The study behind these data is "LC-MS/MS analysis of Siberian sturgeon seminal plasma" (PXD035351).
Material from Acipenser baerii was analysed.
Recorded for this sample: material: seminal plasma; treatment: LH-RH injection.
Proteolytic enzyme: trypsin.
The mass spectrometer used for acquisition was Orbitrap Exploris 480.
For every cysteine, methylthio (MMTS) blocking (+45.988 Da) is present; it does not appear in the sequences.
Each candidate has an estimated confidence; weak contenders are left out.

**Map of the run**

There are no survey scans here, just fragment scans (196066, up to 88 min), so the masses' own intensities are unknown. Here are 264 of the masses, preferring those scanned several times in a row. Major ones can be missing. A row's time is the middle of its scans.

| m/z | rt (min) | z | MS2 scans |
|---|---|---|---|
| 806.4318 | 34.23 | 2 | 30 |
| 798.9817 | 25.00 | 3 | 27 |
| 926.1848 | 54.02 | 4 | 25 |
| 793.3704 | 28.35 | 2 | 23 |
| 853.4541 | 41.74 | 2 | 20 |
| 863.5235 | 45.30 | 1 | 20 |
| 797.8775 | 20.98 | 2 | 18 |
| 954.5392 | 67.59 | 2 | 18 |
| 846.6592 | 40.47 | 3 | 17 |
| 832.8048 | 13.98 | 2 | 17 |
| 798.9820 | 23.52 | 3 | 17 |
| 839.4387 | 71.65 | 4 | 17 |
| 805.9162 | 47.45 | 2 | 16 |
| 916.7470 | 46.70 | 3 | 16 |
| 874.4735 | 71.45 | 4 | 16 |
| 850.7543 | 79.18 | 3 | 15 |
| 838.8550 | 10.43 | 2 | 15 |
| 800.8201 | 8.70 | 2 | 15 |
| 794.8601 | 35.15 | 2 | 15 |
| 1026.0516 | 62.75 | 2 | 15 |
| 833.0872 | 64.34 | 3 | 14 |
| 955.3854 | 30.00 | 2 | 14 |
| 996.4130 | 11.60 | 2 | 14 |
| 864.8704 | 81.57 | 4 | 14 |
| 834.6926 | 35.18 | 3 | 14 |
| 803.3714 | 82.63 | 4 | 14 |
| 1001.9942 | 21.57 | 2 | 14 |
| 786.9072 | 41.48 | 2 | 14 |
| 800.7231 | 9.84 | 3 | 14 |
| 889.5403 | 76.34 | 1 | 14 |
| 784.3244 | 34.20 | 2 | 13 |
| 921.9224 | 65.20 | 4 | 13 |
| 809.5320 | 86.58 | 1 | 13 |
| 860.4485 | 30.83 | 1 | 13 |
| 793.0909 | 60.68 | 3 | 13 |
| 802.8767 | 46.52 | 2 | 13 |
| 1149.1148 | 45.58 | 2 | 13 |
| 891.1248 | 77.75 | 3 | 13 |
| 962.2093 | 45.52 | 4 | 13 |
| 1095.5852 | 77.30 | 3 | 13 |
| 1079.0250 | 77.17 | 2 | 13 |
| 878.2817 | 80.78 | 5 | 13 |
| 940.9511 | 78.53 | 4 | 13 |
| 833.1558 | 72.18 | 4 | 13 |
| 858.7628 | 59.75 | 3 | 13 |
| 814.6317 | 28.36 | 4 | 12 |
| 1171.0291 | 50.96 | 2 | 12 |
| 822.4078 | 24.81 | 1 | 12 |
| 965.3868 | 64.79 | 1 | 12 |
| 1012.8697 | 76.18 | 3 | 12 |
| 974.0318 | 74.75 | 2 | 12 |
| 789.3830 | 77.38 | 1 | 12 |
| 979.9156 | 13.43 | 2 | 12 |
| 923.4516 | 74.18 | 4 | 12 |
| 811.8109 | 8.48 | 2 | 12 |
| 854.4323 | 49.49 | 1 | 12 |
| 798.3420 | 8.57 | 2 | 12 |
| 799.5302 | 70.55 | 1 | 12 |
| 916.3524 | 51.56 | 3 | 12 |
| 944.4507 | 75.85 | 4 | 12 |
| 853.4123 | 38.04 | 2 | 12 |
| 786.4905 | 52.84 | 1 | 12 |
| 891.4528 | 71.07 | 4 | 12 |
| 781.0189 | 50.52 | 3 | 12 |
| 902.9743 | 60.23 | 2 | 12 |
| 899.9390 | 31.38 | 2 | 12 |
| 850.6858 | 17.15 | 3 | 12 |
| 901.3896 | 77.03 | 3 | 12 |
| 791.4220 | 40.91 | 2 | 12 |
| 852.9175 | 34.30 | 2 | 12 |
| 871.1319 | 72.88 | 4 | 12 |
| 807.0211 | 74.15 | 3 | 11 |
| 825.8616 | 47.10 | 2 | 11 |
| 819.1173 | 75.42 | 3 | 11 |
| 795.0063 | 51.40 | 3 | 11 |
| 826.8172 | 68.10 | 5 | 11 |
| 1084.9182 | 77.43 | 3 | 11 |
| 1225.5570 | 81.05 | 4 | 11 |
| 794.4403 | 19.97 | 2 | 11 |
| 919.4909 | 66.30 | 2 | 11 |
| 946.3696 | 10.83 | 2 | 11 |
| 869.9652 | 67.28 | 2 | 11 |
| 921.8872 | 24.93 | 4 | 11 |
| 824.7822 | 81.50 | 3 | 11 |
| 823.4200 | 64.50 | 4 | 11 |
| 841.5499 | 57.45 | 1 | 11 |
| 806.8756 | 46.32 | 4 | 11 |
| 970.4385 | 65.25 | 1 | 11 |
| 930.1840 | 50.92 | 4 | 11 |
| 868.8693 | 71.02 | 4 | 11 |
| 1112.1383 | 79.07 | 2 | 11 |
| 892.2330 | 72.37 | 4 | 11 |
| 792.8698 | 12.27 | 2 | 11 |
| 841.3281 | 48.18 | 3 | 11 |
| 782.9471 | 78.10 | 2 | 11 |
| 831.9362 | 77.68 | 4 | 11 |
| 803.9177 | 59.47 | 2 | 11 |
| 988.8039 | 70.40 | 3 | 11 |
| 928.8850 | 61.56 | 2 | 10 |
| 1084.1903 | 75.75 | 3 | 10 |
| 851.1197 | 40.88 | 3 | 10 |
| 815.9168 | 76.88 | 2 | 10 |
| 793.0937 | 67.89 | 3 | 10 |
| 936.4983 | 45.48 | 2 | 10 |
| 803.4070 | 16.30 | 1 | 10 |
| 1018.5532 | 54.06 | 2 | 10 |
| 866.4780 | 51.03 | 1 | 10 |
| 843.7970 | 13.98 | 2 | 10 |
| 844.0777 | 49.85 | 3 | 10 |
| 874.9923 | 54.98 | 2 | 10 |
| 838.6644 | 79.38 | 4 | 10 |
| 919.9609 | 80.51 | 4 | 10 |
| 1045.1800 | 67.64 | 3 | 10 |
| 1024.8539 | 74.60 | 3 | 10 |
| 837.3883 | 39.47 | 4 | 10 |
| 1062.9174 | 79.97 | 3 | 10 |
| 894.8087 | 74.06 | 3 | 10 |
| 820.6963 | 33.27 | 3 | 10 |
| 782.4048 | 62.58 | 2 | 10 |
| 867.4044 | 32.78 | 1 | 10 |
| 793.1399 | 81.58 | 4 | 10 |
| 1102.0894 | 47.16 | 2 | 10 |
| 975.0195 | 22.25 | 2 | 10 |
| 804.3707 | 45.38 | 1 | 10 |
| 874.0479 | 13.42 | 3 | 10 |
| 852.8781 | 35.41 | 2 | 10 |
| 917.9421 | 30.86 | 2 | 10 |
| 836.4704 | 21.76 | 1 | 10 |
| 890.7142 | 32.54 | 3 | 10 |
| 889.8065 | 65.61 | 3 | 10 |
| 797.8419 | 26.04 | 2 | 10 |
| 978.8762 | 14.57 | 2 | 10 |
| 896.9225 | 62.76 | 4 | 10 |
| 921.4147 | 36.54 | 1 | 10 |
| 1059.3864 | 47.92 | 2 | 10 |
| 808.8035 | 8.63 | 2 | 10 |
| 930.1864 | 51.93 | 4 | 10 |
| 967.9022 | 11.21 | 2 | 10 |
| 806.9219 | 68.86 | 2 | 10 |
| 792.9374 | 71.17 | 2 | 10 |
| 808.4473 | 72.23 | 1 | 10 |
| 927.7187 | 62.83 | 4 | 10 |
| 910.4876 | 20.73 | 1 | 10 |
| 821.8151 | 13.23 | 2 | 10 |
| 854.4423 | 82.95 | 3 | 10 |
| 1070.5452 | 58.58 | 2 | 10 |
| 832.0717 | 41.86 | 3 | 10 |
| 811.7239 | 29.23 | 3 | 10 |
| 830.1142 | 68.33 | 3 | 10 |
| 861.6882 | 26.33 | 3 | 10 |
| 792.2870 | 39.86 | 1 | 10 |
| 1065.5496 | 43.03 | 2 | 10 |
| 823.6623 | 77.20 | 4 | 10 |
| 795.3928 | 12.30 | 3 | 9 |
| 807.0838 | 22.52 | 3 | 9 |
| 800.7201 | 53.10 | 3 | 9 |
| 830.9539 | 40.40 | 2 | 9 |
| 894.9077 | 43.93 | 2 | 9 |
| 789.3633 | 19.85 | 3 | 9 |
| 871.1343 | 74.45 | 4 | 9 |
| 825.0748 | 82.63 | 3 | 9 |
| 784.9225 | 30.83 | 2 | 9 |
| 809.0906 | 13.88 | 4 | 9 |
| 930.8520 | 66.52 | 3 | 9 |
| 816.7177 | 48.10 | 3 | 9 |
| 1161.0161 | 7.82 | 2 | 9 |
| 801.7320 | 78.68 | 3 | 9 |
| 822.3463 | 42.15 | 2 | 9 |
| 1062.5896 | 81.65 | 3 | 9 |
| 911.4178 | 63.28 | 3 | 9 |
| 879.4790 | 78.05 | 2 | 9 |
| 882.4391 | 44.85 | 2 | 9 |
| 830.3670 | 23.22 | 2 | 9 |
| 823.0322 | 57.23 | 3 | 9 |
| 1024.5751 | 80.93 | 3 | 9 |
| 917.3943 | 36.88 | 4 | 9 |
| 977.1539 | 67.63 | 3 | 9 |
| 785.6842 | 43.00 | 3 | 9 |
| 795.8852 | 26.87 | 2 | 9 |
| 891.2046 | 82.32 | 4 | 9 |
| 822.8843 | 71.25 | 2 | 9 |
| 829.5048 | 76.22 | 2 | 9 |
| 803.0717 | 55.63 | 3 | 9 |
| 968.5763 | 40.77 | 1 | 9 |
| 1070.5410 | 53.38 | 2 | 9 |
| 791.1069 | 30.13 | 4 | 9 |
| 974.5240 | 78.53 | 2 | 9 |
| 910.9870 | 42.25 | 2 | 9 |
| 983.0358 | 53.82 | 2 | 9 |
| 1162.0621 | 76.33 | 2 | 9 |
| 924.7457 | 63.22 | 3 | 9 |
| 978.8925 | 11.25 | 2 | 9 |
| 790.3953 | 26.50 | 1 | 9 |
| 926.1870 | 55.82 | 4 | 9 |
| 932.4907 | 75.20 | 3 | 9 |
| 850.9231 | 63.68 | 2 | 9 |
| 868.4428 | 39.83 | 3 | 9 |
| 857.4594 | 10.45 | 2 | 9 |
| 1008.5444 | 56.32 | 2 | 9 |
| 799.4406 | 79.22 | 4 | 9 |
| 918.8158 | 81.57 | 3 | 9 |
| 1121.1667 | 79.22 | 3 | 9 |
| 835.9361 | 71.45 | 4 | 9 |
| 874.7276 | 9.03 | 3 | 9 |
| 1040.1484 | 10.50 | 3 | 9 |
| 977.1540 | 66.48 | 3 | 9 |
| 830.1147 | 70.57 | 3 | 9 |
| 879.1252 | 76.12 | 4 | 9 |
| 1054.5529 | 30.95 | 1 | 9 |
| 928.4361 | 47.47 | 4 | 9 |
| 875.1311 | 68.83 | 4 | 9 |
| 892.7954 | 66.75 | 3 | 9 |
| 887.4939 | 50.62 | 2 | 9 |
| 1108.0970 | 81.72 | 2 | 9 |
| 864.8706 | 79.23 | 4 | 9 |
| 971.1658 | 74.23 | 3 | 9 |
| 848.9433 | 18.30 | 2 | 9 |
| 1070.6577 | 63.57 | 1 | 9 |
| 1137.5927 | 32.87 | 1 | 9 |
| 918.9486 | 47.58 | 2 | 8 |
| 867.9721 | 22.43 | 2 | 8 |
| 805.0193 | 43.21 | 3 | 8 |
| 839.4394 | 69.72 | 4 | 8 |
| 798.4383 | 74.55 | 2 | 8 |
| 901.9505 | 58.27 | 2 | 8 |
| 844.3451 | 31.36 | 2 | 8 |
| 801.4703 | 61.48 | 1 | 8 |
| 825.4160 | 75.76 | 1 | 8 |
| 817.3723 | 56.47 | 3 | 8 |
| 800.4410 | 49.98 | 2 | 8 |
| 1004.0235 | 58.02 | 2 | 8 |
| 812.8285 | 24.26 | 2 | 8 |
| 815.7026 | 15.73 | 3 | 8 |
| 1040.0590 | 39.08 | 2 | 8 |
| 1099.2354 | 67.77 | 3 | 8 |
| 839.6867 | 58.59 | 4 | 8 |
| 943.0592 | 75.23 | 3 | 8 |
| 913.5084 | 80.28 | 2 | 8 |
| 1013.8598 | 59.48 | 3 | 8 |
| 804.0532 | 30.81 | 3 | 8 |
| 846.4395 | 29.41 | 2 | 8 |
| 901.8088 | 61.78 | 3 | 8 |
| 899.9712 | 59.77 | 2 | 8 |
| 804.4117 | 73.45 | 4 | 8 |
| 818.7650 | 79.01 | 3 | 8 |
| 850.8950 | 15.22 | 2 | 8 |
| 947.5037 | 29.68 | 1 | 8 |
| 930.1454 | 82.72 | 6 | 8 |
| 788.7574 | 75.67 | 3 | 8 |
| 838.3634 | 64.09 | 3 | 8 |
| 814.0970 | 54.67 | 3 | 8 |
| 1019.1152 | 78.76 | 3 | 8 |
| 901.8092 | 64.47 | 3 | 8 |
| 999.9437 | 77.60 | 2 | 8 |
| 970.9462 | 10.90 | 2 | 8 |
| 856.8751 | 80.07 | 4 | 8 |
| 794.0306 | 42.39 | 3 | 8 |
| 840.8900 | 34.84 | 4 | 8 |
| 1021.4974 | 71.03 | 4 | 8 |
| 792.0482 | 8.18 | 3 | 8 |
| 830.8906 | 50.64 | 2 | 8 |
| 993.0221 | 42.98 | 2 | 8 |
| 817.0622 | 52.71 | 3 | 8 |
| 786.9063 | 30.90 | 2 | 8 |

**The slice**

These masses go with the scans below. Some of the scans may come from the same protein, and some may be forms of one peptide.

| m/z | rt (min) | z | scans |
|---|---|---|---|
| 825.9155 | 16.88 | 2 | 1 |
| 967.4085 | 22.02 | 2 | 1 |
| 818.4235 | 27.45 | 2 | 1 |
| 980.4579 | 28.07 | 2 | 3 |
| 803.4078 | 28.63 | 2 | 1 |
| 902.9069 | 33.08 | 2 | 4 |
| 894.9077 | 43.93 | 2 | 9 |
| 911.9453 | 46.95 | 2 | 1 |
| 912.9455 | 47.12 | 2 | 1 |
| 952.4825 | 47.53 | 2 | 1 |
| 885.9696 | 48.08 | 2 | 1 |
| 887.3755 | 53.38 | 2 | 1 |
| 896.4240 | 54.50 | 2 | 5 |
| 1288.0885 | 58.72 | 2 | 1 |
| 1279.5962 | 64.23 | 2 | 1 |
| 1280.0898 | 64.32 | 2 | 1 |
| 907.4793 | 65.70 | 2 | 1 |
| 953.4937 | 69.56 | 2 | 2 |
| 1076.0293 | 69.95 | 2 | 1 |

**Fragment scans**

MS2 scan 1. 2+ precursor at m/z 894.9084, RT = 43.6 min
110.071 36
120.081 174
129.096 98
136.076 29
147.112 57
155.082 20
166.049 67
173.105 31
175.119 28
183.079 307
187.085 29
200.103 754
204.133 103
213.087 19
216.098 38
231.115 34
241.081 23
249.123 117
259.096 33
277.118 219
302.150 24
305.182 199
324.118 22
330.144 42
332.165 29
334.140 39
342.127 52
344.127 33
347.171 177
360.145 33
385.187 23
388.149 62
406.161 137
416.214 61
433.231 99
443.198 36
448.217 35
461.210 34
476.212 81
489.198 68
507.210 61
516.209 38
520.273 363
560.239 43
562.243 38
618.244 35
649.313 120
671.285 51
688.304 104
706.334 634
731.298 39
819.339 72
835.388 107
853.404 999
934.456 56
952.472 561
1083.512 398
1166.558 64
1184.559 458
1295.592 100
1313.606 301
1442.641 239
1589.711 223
Peak labels:
147.11 → y1
204.13 → y2
305.18 → y3
520.27 → y5
649.31 → y6
706.33 → y7
853.40 → y8
952.47 → y9
1083.51 → y10
1184.56 → y11
1313.61 → y12
1442.64 → y13
1589.71 → y14
200.10 → b2
347.17 → b3
476.21 → b4
416.21 → y4-NH3
835.39 → y8-H2O
934.46 → y9-H2O
1166.56 → y11-H2O
1295.59 → y12-H2O
183.08 → b2-NH3
330.14 → b3-NH3
819.34 → b7-H2O
448.22 → a4
216.10 → int(SQ)
231.12 → int(MV)
249.12 → int(FE-CO)
277.12 → int(FE)
332.17 → int(TMV)
334.14 → int(FGE)
388.15 → int(FEE-H2O)
406.16 → int(FEE)
507.21 → int(FEET)
120.08 → immonium F
Call: AQFEETMVFGESQTGK, probability 99%
From: Arylsulfatase A (EOD39_11381, A0A444UP46, Acipenser ruthenus)

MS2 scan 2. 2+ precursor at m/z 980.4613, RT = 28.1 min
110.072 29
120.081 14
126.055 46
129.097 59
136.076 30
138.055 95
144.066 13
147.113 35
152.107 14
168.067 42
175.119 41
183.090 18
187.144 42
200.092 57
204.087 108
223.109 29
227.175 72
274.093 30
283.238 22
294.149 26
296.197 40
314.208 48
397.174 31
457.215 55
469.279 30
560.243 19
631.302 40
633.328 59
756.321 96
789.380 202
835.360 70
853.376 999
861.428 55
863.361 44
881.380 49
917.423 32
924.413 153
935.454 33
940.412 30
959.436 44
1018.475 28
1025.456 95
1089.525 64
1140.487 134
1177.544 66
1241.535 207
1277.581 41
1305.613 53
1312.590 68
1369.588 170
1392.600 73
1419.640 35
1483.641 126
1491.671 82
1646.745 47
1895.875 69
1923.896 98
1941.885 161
Peak labels:
147.11 → y1
294.15 → y2
633.33 → y5
1277.58 → y12
1392.60 → y13
1491.67 → y14
469.28 → b5
Call: AQIGVVDGDNEAASPELM[Oxidation]K, probability 80%
From: Villin-1 (VIL1, A0AAD8GGD9, Acipenser oxyrinchus), if the peptide is right

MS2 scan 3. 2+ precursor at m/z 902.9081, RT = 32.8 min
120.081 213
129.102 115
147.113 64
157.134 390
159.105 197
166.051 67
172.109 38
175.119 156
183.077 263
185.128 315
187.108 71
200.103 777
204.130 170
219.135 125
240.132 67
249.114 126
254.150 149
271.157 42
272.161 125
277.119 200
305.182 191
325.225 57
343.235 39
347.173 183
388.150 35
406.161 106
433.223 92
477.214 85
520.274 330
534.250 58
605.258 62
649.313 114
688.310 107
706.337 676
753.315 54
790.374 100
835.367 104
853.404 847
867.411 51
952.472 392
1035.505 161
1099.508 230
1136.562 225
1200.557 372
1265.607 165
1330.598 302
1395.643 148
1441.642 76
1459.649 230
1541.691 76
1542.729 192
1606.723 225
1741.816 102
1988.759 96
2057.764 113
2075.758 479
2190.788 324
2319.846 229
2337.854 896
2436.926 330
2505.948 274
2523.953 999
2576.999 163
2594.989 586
Compared with scan 1, this peptide measures about 16.00 Da heavier. Shared peaks include scan 1's b3, y1, y3, y5, y6, y7, y8 and y9. Shifted by that mass: that scan's y10 to 1099.51, y11 to 1200.56.
Peak labels:
147.11 → y1
305.18 → y3
520.27 → y5
649.31 → y6
706.34 → y7
853.40 → y8
952.47 → y9
1099.51 → y10
1200.56 → y11
200.10 → b2
347.17 → b3
605.26 → b5
129.10 → y1-H2O
187.11 → y2-NH3
1035.51 → y10-CH4SO
1136.56 → y11-CH4SO
1265.61 → y12-CH4SO
183.08 → b2-NH3
172.11 → a2
388.15 → int(FEE-H2O)
406.16 → int(FEE)
120.08 → immonium F
Call: AQFEETM[Oxidation]VFGESQTGK, probability 99%
From: Arylsulfatase A (EOD39_11381, A0A444UP46, Acipenser ruthenus)

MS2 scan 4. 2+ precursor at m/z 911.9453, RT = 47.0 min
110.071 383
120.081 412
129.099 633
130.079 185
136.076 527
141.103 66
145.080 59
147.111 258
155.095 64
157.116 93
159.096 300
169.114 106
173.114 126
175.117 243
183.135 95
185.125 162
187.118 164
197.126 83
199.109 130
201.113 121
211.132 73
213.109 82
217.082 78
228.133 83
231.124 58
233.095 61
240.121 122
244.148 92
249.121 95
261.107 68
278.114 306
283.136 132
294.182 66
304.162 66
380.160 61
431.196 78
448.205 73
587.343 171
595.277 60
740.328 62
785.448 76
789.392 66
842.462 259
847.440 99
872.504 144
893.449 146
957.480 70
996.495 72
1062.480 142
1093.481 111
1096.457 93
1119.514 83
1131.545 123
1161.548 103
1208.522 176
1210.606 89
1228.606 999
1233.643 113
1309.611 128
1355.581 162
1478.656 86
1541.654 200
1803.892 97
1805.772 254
Peak labels:
147.11 → y1
587.34 → y5
785.45 → y7
842.46 → y8
957.48 → y9
1131.55 → y11
1228.61 → y12
278.11 → b2
595.28 → b5
1210.61 → y12-H2O
431.20 → b4-NH3
120.08 → immonium F
136.08 → immonium Y
Call: YNLGFPSSDGPTPETLK, probability 99%
From: Cathepsin D (EOD39_3735, A0A662YZR2, Acipenser ruthenus)

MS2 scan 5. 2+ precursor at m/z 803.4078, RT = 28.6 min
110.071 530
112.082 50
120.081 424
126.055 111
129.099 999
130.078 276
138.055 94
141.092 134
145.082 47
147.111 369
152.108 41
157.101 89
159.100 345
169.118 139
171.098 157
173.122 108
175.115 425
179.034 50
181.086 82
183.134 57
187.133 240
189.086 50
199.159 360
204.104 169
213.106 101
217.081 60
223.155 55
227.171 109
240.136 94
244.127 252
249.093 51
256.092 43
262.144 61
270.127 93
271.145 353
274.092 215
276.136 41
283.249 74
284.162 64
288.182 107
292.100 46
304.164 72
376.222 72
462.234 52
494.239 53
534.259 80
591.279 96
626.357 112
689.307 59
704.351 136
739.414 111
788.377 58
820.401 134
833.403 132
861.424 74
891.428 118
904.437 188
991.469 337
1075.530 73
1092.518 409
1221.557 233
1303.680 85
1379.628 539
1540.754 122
Peak labels:
462.23 → y4
591.28 → y5
704.35 → y6
833.40 → y7
904.44 → y8
991.47 → y9
1092.52 → y10
1221.56 → y11
1379.63 → y13
Call: ILGTETSAELEETGR, probability 90%
From: ATP synthase subunit alpha (EOD39_8068, A0A444U4Q2, Acipenser ruthenus)

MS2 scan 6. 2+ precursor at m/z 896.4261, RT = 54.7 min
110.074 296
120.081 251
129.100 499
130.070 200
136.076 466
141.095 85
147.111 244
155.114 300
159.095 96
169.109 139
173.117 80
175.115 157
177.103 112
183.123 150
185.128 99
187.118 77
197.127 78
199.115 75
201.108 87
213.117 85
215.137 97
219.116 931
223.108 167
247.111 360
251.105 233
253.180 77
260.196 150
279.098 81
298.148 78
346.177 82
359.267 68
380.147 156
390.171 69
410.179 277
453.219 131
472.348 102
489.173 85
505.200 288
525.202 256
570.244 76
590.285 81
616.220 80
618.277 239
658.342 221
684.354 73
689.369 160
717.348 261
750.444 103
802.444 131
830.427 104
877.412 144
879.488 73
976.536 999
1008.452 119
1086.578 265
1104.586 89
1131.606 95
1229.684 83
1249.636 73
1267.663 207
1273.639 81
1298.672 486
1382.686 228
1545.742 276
Peak labels:
147.11 → y1
260.20 → y2
359.27 → y3
472.35 → y4
750.44 → y6
879.49 → y7
976.54 → y8
1104.59 → y9
1267.66 → y10
1382.69 → y11
1545.74 → y12
247.11 → b2
410.18 → b3
525.20 → b4
1086.58 → y9-H2O
1249.64 → y10-H2O
346.18 → b3-CH4SO
219.12 → a2
251.11 → int(YD-CO)
279.10 → int(YD)
618.28 → int(PEYDL)
717.35 → int(PEYDLV)
136.08 → immonium Y
Call: M[Oxidation]VYDYQPEYDLVLK, probability 99%
From: Arylsulfatase A (EOD39_11381, A0A444UP46, Acipenser ruthenus)

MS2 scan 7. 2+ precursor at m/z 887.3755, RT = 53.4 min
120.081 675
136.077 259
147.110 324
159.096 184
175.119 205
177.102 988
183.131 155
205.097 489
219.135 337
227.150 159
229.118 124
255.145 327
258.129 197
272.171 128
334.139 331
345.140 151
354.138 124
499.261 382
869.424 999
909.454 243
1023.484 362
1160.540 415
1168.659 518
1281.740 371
Peak labels: -
Call: no reliable match

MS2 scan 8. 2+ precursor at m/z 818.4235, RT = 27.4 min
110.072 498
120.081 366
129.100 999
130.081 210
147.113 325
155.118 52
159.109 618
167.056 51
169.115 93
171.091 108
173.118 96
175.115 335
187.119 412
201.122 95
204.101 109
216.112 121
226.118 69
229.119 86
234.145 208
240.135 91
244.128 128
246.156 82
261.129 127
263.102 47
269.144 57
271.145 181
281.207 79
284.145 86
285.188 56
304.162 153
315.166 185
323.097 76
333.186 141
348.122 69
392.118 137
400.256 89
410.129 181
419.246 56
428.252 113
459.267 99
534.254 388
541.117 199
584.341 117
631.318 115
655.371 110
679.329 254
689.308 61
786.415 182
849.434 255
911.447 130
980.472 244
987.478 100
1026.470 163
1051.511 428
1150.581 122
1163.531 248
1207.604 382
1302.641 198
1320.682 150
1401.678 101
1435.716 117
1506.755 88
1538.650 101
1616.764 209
Peak labels:
147.11 → y1
234.15 → y2
679.33 → y7
849.43 → y9
980.47 → y10
1051.51 → y11
1150.58 → y12
1207.60 → y13
1320.68 → y14
1435.72 → y15
1506.76 → y16
315.17 → b3
428.25 → b4
584.34 → b6
655.37 → b7
786.42 → b8
1302.64 → b14
400.26 → a4
Call: KADIGVAMGISGSDVSK via the M+1 peak, probability 99%
From: Sodium/potassium-transporting ATPase subunit alpha-1 (EOD39_12356, A0A662YR22, Acipenser ruthenus)

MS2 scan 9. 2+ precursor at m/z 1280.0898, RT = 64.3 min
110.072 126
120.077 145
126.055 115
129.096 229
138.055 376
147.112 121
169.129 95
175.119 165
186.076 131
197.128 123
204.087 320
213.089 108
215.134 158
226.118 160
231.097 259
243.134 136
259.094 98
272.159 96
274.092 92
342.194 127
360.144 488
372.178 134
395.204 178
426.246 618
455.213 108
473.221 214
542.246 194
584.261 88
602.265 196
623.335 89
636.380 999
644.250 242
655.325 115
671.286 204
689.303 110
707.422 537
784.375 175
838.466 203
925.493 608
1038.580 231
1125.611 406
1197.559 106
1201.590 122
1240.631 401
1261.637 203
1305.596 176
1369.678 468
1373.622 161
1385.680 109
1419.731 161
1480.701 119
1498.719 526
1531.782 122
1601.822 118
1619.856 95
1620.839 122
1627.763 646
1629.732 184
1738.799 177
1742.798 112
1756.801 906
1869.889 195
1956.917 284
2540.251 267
Peak labels:
175.12 → y1
426.25 → y4
636.38 → y6
707.42 → y7
838.47 → y8
925.49 → y9
1038.58 → y10
1125.61 → y11
1240.63 → y12
1369.68 → y13
1498.72 → y14
1627.76 → y15
1756.80 → y16
1869.89 → y17
1956.92 → y18
231.10 → b2
360.14 → b3
473.22 → b4
602.27 → b5
689.30 → b6
1480.70 → y14-H2O
1738.80 → y16-H2O
213.09 → b2-H2O
455.21 → b4-H2O
584.26 → b5-H2O
671.29 → b6-H2O
784.38 → b7-H2O
243.13 → int(EL)
259.09 → int(EE)
372.18 → int(EEL)
Call: TEELESIEEEEDSLSMAPLPGPR via the M+1 peak, probability 99%
From: AMP deaminase 2 (EOD39_19952, A0A444UWS3, Acipenser ruthenus)

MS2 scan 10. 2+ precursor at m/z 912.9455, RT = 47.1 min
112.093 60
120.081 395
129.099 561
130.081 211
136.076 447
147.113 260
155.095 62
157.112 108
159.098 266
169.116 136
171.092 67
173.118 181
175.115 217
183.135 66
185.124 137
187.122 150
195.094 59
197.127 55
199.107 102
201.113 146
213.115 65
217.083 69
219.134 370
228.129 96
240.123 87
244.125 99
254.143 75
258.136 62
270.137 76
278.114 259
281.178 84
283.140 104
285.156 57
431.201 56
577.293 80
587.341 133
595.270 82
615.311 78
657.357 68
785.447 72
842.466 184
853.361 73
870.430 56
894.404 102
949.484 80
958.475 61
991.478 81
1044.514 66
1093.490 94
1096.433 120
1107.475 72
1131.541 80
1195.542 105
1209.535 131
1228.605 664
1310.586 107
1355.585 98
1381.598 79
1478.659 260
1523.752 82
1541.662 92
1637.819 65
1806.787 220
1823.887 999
Peak labels:
147.11 → y1
587.34 → y5
785.45 → y7
842.47 → y8
1044.51 → y10
1131.54 → y11
1228.61 → y12
278.11 → b2
285.16 → int(NLG)
120.08 → immonium F
136.08 → immonium Y
Call: YNLGFPSSDGPTPETLK via the M+2 peak, probability 98%
From: Cathepsin D (EOD39_3735, A0A662YZR2, Acipenser ruthenus)

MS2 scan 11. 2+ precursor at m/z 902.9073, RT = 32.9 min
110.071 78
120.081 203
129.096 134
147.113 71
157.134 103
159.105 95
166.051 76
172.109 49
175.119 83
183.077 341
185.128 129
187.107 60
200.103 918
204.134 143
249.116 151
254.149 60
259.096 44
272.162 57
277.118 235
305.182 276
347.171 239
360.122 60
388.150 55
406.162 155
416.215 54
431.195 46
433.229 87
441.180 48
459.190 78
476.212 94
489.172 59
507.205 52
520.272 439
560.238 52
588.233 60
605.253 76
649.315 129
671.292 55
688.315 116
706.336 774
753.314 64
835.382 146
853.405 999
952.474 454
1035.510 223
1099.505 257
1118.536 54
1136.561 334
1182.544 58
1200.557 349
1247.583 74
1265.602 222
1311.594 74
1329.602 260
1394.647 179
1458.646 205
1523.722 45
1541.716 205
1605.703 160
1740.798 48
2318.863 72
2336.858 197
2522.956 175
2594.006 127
The same precursor as scan 3 and at about the same time. Recurring here: scan 3's y3, y5, y6, y7, y8, y9, y10 and y11.
Peak labels:
147.11 → y1
204.13 → y2
305.18 → y3
520.27 → y5
649.32 → y6
706.34 → y7
853.41 → y8
952.47 → y9
1099.51 → y10
1200.56 → y11
1329.60 → y12
1458.65 → y13
1605.70 → y14
200.10 → b2
347.17 → b3
476.21 → b4
605.25 → b5
187.11 → y2-NH3
416.22 → y4-NH3
1035.51 → y10-CH4SO
1136.56 → y11-CH4SO
1182.54 → y11-H2O
1265.60 → y12-CH4SO
1311.59 → y12-H2O
1394.65 → y13-CH4SO
1541.72 → y14-CH4SO
183.08 → b2-NH3
459.19 → b4-NH3
588.23 → b5-NH3
172.11 → a2
277.12 → int(FE)
388.15 → int(FEE-H2O)
406.16 → int(FEE)
507.21 → int(FEET)
120.08 → immonium F
Call: AQFEETM[Oxidation]VFGESQTGK, probability 99%
From: Arylsulfatase A (EOD39_11381, A0A444UP46, Acipenser ruthenus)

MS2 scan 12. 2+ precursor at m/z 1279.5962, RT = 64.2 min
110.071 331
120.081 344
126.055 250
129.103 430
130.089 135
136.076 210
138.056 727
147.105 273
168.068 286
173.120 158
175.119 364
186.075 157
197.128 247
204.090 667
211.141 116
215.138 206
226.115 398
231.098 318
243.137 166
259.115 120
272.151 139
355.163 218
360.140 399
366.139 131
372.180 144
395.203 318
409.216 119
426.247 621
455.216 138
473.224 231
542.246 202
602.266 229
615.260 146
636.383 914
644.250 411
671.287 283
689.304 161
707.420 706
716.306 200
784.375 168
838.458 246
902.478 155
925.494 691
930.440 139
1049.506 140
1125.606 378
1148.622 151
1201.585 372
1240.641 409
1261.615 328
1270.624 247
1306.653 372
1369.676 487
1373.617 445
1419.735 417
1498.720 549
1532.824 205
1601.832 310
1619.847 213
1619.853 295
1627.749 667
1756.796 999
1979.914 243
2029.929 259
Peak labels:
175.12 → y1
426.25 → y4
636.38 → y6
707.42 → y7
838.46 → y8
925.49 → y9
1125.61 → y11
1240.64 → y12
1369.68 → y13
1498.72 → y14
1627.75 → y15
1756.80 → y16
231.10 → b2
360.14 → b3
473.22 → b4
602.27 → b5
689.30 → b6
409.22 → y4-NH3
455.22 → b4-H2O
671.29 → b6-H2O
784.38 → b7-H2O
Call: TEELESIEEEEDSLSMAPLPGPR, probability 99%
From: AMP deaminase 2 (EOD39_19952, A0A444UWS3, Acipenser ruthenus)

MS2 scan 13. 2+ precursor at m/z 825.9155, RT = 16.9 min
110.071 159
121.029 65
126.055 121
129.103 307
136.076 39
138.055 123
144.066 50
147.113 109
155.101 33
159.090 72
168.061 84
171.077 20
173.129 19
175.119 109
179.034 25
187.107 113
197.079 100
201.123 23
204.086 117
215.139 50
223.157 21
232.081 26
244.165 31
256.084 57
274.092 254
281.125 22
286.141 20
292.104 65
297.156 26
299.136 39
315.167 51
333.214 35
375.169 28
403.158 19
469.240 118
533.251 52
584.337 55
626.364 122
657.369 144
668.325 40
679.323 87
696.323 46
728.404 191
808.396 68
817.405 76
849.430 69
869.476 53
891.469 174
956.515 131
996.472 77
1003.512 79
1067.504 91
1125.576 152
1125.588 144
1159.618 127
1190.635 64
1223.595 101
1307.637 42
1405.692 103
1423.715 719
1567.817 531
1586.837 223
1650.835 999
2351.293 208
Peak labels:
147.11 → y1
333.21 → y3
679.32 → y7
849.43 → y9
996.47 → y10
1067.50 → y11
1223.60 → y13
315.17 → b3
584.34 → b6
129.10 → y1-H2O
1003.51 → y11-CH4SO
297.16 → b3-H2O
817.41 → p-NH3++
1650.84 → p
Call: KADIGVAM[Oxidation]GISGSDVSK, probability 90%
From: Sodium/potassium-transporting ATPase subunit alpha-1 (EOD39_12356, A0A662YR22, Acipenser ruthenus)

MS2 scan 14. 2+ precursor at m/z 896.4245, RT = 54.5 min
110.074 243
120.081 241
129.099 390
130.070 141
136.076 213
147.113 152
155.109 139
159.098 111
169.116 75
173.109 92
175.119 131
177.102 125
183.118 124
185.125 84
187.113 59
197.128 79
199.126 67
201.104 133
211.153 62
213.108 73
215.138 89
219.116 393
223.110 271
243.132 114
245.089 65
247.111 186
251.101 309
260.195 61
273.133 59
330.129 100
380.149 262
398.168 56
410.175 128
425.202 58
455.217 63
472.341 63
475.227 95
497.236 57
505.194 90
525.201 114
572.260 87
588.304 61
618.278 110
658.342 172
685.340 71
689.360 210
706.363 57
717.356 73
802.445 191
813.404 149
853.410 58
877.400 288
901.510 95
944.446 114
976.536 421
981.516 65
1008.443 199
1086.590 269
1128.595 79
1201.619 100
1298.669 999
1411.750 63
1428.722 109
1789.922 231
The same precursor as scan 6 and at about the same time. Shared peaks include scan 6's b2, b3, b4, y1, y2 and y8.
Peak labels:
147.11 → y1
260.20 → y2
976.54 → y8
247.11 → b2
410.18 → b3
525.20 → b4
1086.59 → y9-H2O
219.12 → a2
505.19 → int(PEYD)
618.28 → int(PEYDL)
136.08 → immonium Y
Call: M[Oxidation]VYDYQPEYDLVLK, probability 99%
From: Arylsulfatase A (EOD39_11381, A0A444UP46, Acipenser ruthenus)

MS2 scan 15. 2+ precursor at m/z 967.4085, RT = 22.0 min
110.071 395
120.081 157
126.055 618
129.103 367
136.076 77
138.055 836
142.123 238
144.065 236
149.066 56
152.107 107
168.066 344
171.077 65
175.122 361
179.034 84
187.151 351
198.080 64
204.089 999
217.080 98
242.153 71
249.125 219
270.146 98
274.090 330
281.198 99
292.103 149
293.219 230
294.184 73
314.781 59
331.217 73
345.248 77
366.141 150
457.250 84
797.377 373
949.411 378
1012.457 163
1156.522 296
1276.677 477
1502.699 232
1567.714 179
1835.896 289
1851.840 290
Peak labels: -
Call: no peptide assigned

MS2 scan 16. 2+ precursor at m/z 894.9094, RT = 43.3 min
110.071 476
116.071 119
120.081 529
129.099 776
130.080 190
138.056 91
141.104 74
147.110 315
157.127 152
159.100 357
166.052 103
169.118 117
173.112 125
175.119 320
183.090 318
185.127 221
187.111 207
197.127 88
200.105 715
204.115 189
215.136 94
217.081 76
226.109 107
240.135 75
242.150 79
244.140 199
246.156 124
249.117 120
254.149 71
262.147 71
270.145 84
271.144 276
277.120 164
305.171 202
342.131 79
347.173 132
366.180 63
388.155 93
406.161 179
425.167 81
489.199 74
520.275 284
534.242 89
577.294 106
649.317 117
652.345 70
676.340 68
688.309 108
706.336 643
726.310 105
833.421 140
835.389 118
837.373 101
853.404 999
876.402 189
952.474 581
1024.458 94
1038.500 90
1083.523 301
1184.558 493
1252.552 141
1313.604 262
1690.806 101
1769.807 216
The same precursor as scan 1 and at about the same time. Recurring here: that scan's y5, y6, y7, y8, y9, y10, y11 and y12.
Peak labels:
520.28 → y5
649.32 → y6
706.34 → y7
853.40 → y8
952.47 → y9
1083.52 → y10
1184.56 → y11
1313.60 → y12
200.11 → b2
347.17 → b3
187.11 → y2-NH3
835.39 → y8-H2O
217.08 → int(ES)
277.12 → int(FE)
406.16 → int(FEE)
120.08 → immonium F
Call: AQFEETMVFGESQTGK, probability 99%
From: Arylsulfatase A (EOD39_11381, A0A444UP46, Acipenser ruthenus)

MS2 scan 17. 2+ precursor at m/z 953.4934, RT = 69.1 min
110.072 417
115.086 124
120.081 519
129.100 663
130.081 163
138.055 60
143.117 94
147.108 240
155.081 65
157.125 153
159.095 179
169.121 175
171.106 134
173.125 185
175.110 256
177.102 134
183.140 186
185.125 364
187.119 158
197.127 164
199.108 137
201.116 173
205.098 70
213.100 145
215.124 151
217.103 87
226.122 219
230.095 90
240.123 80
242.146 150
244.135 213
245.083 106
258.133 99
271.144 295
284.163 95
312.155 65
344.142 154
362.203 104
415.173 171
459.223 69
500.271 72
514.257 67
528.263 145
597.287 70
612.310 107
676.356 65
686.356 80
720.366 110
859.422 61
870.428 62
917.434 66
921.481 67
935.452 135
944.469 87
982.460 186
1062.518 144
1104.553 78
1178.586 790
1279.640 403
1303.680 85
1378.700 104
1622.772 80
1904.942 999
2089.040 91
Peak labels:
362.20 → y3
720.37 → y6
982.46 → y8
1178.59 → y10
1279.64 → y11
1378.70 → y12
1622.77 → y14
185.13 → b2
528.26 → b5
500.27 → a5
944.47 → p-H2O++
344.14 → int(VDE)
459.22 → int(PVFD)
120.08 → immonium F
Call: IAVDEVTPVFDNIMSQK, probability 90%
From: Cathepsin D (EOD39_3735, A0A662YZR2, Acipenser ruthenus)

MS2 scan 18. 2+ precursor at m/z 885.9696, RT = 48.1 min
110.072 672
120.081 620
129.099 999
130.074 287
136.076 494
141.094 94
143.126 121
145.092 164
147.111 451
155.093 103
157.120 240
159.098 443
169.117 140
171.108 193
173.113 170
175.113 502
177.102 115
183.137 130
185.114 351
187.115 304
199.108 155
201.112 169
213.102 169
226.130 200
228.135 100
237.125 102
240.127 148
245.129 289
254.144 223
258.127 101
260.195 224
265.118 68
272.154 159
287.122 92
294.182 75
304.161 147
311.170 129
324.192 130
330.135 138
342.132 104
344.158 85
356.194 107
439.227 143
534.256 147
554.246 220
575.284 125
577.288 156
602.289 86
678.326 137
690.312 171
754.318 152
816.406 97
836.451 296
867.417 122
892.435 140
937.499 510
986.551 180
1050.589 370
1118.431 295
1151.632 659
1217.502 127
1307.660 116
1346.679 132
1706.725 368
Peak labels:
147.11 → y1
260.20 → y2
836.45 → y7
937.50 → y8
1050.59 → y9
1151.63 → y10
228.14 → b3
356.19 → b4
439.23 → b5-H2O
602.29 → b6-H2O
344.16 → int(GGQT)
136.08 → immonium Y
Call: LGGQTYTLTGDQYILK, probability 99%
From: Cathepsin D (EOD39_3735, A0A662YZR2, Acipenser ruthenus)

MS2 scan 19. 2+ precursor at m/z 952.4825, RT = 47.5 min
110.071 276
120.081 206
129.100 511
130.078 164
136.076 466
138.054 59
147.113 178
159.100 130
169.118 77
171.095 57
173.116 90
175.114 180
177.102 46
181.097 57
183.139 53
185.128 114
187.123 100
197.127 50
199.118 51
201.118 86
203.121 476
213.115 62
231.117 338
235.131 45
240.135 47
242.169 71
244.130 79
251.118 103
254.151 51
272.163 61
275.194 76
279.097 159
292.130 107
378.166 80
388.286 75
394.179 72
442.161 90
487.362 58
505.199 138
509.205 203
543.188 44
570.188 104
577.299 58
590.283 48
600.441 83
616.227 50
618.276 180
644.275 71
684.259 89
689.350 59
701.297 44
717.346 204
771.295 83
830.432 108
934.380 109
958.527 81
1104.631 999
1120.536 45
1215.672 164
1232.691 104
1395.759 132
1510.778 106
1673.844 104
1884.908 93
Peak labels:
147.11 → y1
388.29 → y3
487.36 → y4
600.44 → y5
1104.63 → y9
1232.69 → y10
1395.76 → y11
1510.78 → y12
1673.84 → y13
231.12 → b2
394.18 → b3
509.21 → b4
1215.67 → y10-NH3
203.12 → a2
279.10 → int(YD)
292.13 → int(YQ)
378.17 → int(VYD)
442.16 → int(YDY)
618.28 → int(PEYDL)
717.35 → int(PEYDLV)
136.08 → immonium Y
Call: MVYDYQPEYDLVLKK, probability 99%
From: Arylsulfatase A (EOD39_11381, A0A444UP46, Acipenser ruthenus)

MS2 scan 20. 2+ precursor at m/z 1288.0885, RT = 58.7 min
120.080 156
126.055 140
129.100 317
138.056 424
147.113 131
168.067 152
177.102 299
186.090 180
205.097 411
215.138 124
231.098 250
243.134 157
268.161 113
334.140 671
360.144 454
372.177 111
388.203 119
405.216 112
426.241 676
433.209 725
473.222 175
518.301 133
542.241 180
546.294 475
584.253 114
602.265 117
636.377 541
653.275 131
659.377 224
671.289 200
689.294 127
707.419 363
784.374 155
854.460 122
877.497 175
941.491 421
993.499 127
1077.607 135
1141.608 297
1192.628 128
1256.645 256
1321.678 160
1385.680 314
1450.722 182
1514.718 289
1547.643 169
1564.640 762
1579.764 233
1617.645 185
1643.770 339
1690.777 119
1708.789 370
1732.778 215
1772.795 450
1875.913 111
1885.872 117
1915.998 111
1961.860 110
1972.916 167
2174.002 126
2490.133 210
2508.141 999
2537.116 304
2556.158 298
Peak labels:
426.24 → y4
636.38 → y6
707.42 → y7
854.46 → y8
941.49 → y9
1141.61 → y11
1256.65 → y12
1385.68 → y13
1514.72 → y14
1643.77 → y15
1772.80 → y16
1885.87 → y17
1972.92 → y18
231.10 → b2
360.14 → b3
473.22 → b4
602.27 → b5
689.29 → b6
1077.61 → y11-CH4SO
1192.63 → y12-CH4SO
1321.68 → y13-CH4SO
1450.72 → y14-CH4SO
1579.76 → y15-CH4SO
584.25 → b5-H2O
671.29 → b6-H2O
784.37 → b7-H2O
372.18 → int(EEL)
Call: TEELESIEEEEDSLSM[Oxidation]APLPGPR via the M+1 peak, probability 99%
From: AMP deaminase 2 (EOD39_19952, A0A444UWS3, Acipenser ruthenus)

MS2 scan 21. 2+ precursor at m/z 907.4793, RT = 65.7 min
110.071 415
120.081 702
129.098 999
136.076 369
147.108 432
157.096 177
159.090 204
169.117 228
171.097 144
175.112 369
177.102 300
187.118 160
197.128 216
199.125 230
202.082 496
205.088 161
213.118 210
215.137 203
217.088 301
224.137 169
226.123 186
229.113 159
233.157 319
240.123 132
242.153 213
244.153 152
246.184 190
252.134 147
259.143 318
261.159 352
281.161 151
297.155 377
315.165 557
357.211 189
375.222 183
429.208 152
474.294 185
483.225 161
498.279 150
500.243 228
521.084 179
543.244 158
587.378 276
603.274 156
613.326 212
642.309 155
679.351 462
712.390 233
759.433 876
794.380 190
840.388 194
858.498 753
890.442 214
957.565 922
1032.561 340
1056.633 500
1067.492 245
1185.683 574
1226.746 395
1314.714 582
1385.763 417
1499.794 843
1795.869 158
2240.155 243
Peak labels:
246.18 → y2
375.22 → y3
474.29 → y4
587.38 → y5
759.43 → y7
858.50 → y8
957.57 → y9
1056.63 → y10
1185.68 → y11
1314.71 → y12
1385.76 → y13
1499.79 → y14
202.08 → b2
315.17 → b3
429.21 → b4
500.24 → b5
357.21 → y3-H2O
297.16 → b3-H2O
483.23 → b5-NH3
840.39 → b8-NH3
157.10 → int(VG)
Call: NSINAEEVVVGDLVEVK, probability 99%
From: Sodium/potassium-transporting ATPase subunit alpha-1 (EOD39_12356, A0A662YR22, Acipenser ruthenus)

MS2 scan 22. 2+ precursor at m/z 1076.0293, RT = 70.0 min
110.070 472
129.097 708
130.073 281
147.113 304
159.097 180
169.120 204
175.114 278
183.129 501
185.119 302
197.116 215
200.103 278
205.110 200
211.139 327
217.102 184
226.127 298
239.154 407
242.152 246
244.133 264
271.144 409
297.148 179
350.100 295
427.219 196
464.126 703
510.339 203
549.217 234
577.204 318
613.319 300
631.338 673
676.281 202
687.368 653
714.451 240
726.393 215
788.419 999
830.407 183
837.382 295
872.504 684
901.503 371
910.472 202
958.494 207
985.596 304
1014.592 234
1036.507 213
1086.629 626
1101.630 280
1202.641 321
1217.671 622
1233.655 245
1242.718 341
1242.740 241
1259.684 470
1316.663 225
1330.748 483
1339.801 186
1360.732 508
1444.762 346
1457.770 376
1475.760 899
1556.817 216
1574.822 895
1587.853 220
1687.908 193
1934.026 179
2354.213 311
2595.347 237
Peak labels:
147.11 → y1
687.37 → y7
788.42 → y8
901.50 → y9
1014.59 → y10
1101.63 → y11
1202.64 → y12
1259.68 → y13
1360.73 → y14
1475.76 → y15
1574.82 → y16
1687.91 → y17
464.13 → b5
577.20 → b6
676.28 → b7
613.32 → y6-NH3
1457.77 → y15-H2O
1556.82 → y16-H2O
549.22 → a6
Call: GGCEAIVDTGTSLITGPSAEVK, probability 90%
From: Cathepsin D (EOD39_3735, A0A662YZR2, Acipenser ruthenus)
Likely interfering peptide: TTM[Oxidation]TNEQLMTISAGFHLLK (2+), giving y4 510.34, y8 872.50, y10 1086.63, y11 1217.67, y12 1330.75, y14 1587.85

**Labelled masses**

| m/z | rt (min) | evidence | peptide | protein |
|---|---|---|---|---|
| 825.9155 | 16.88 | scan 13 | KADIGVAM[Oxidation]GISGSDVSK | Sodium/potassium-transporting ATPase subunit alpha-1 (A0A662YR22) |
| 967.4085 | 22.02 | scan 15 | unknown | - |
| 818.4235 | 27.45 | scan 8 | KADIGVAMGISGSDVSK via the M+1 peak | Sodium/potassium-transporting ATPase subunit alpha-1 (A0A662YR22) |
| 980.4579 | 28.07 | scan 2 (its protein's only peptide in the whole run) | AQIGVVDGDNEAASPELM[Oxidation]K (uncertain) | VIL1, if the peptide is right (rests on one peptide) |
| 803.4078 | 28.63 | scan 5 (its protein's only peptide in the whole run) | ILGTETSAELEETGR | ATP synthase subunit alpha (A0A444U4Q2) (rests on one peptide) |
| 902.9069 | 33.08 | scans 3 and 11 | AQFEETM[Oxidation]VFGESQTGK | Arylsulfatase A (A0A444UP46) |
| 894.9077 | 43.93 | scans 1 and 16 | AQFEETMVFGESQTGK | Arylsulfatase A (A0A444UP46) |
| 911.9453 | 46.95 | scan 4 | YNLGFPSSDGPTPETLK | Cathepsin D (A0A662YZR2) |
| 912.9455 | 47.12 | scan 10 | YNLGFPSSDGPTPETLK via the M+2 peak | Cathepsin D (A0A662YZR2) |
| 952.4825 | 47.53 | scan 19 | MVYDYQPEYDLVLKK | Arylsulfatase A (A0A444UP46) |
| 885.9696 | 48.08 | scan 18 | LGGQTYTLTGDQYILK | Cathepsin D (A0A662YZR2) |
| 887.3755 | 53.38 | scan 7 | unknown | - |
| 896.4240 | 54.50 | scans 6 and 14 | M[Oxidation]VYDYQPEYDLVLK | Arylsulfatase A (A0A444UP46) |
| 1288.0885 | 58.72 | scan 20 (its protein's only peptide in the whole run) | TEELESIEEEEDSLSM[Oxidation]APLPGPR via the M+1 peak | AMP deaminase 2 (A0A444UWS3) (rests on one peptide) |
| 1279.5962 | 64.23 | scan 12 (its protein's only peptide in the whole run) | TEELESIEEEEDSLSMAPLPGPR | AMP deaminase 2 (A0A444UWS3) (rests on one peptide) |
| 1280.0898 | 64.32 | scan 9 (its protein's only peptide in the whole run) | TEELESIEEEEDSLSMAPLPGPR via the M+1 peak | AMP deaminase 2 (A0A444UWS3) (rests on one peptide) |
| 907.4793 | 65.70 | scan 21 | NSINAEEVVVGDLVEVK | Sodium/potassium-transporting ATPase subunit alpha-1 (A0A662YR22) |
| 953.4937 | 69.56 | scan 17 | IAVDEVTPVFDNIMSQK | Cathepsin D (A0A662YZR2) |
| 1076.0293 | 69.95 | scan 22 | GGCEAIVDTGTSLITGPSAEVK | Cathepsin D (A0A662YZR2) |

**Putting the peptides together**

- Scans 1, 3, 6, 11, 14, 16 and 19: 3 peptides of Arylsulfatase A (EOD39_11381, A0A444UP46, Acipenser ruthenus). These scans cover residues 467-481 and 487-502 of its 527 residues.
- Scans 4, 10, 17, 18 and 22: 4 peptides of Cathepsin D (EOD39_3735, A0A662YZR2, Acipenser ruthenus). These scans cover residues 32-48, 171-187, 253-274 and 307-322 of its 375 residues.
- Scans 8, 13 and 21: 2 peptides of Sodium/potassium-transporting ATPase subunit alpha-1 (EOD39_12356, A0A662YR22, Acipenser ruthenus). These scans cover residues 187-203 and 736-752 of its 1105 residues.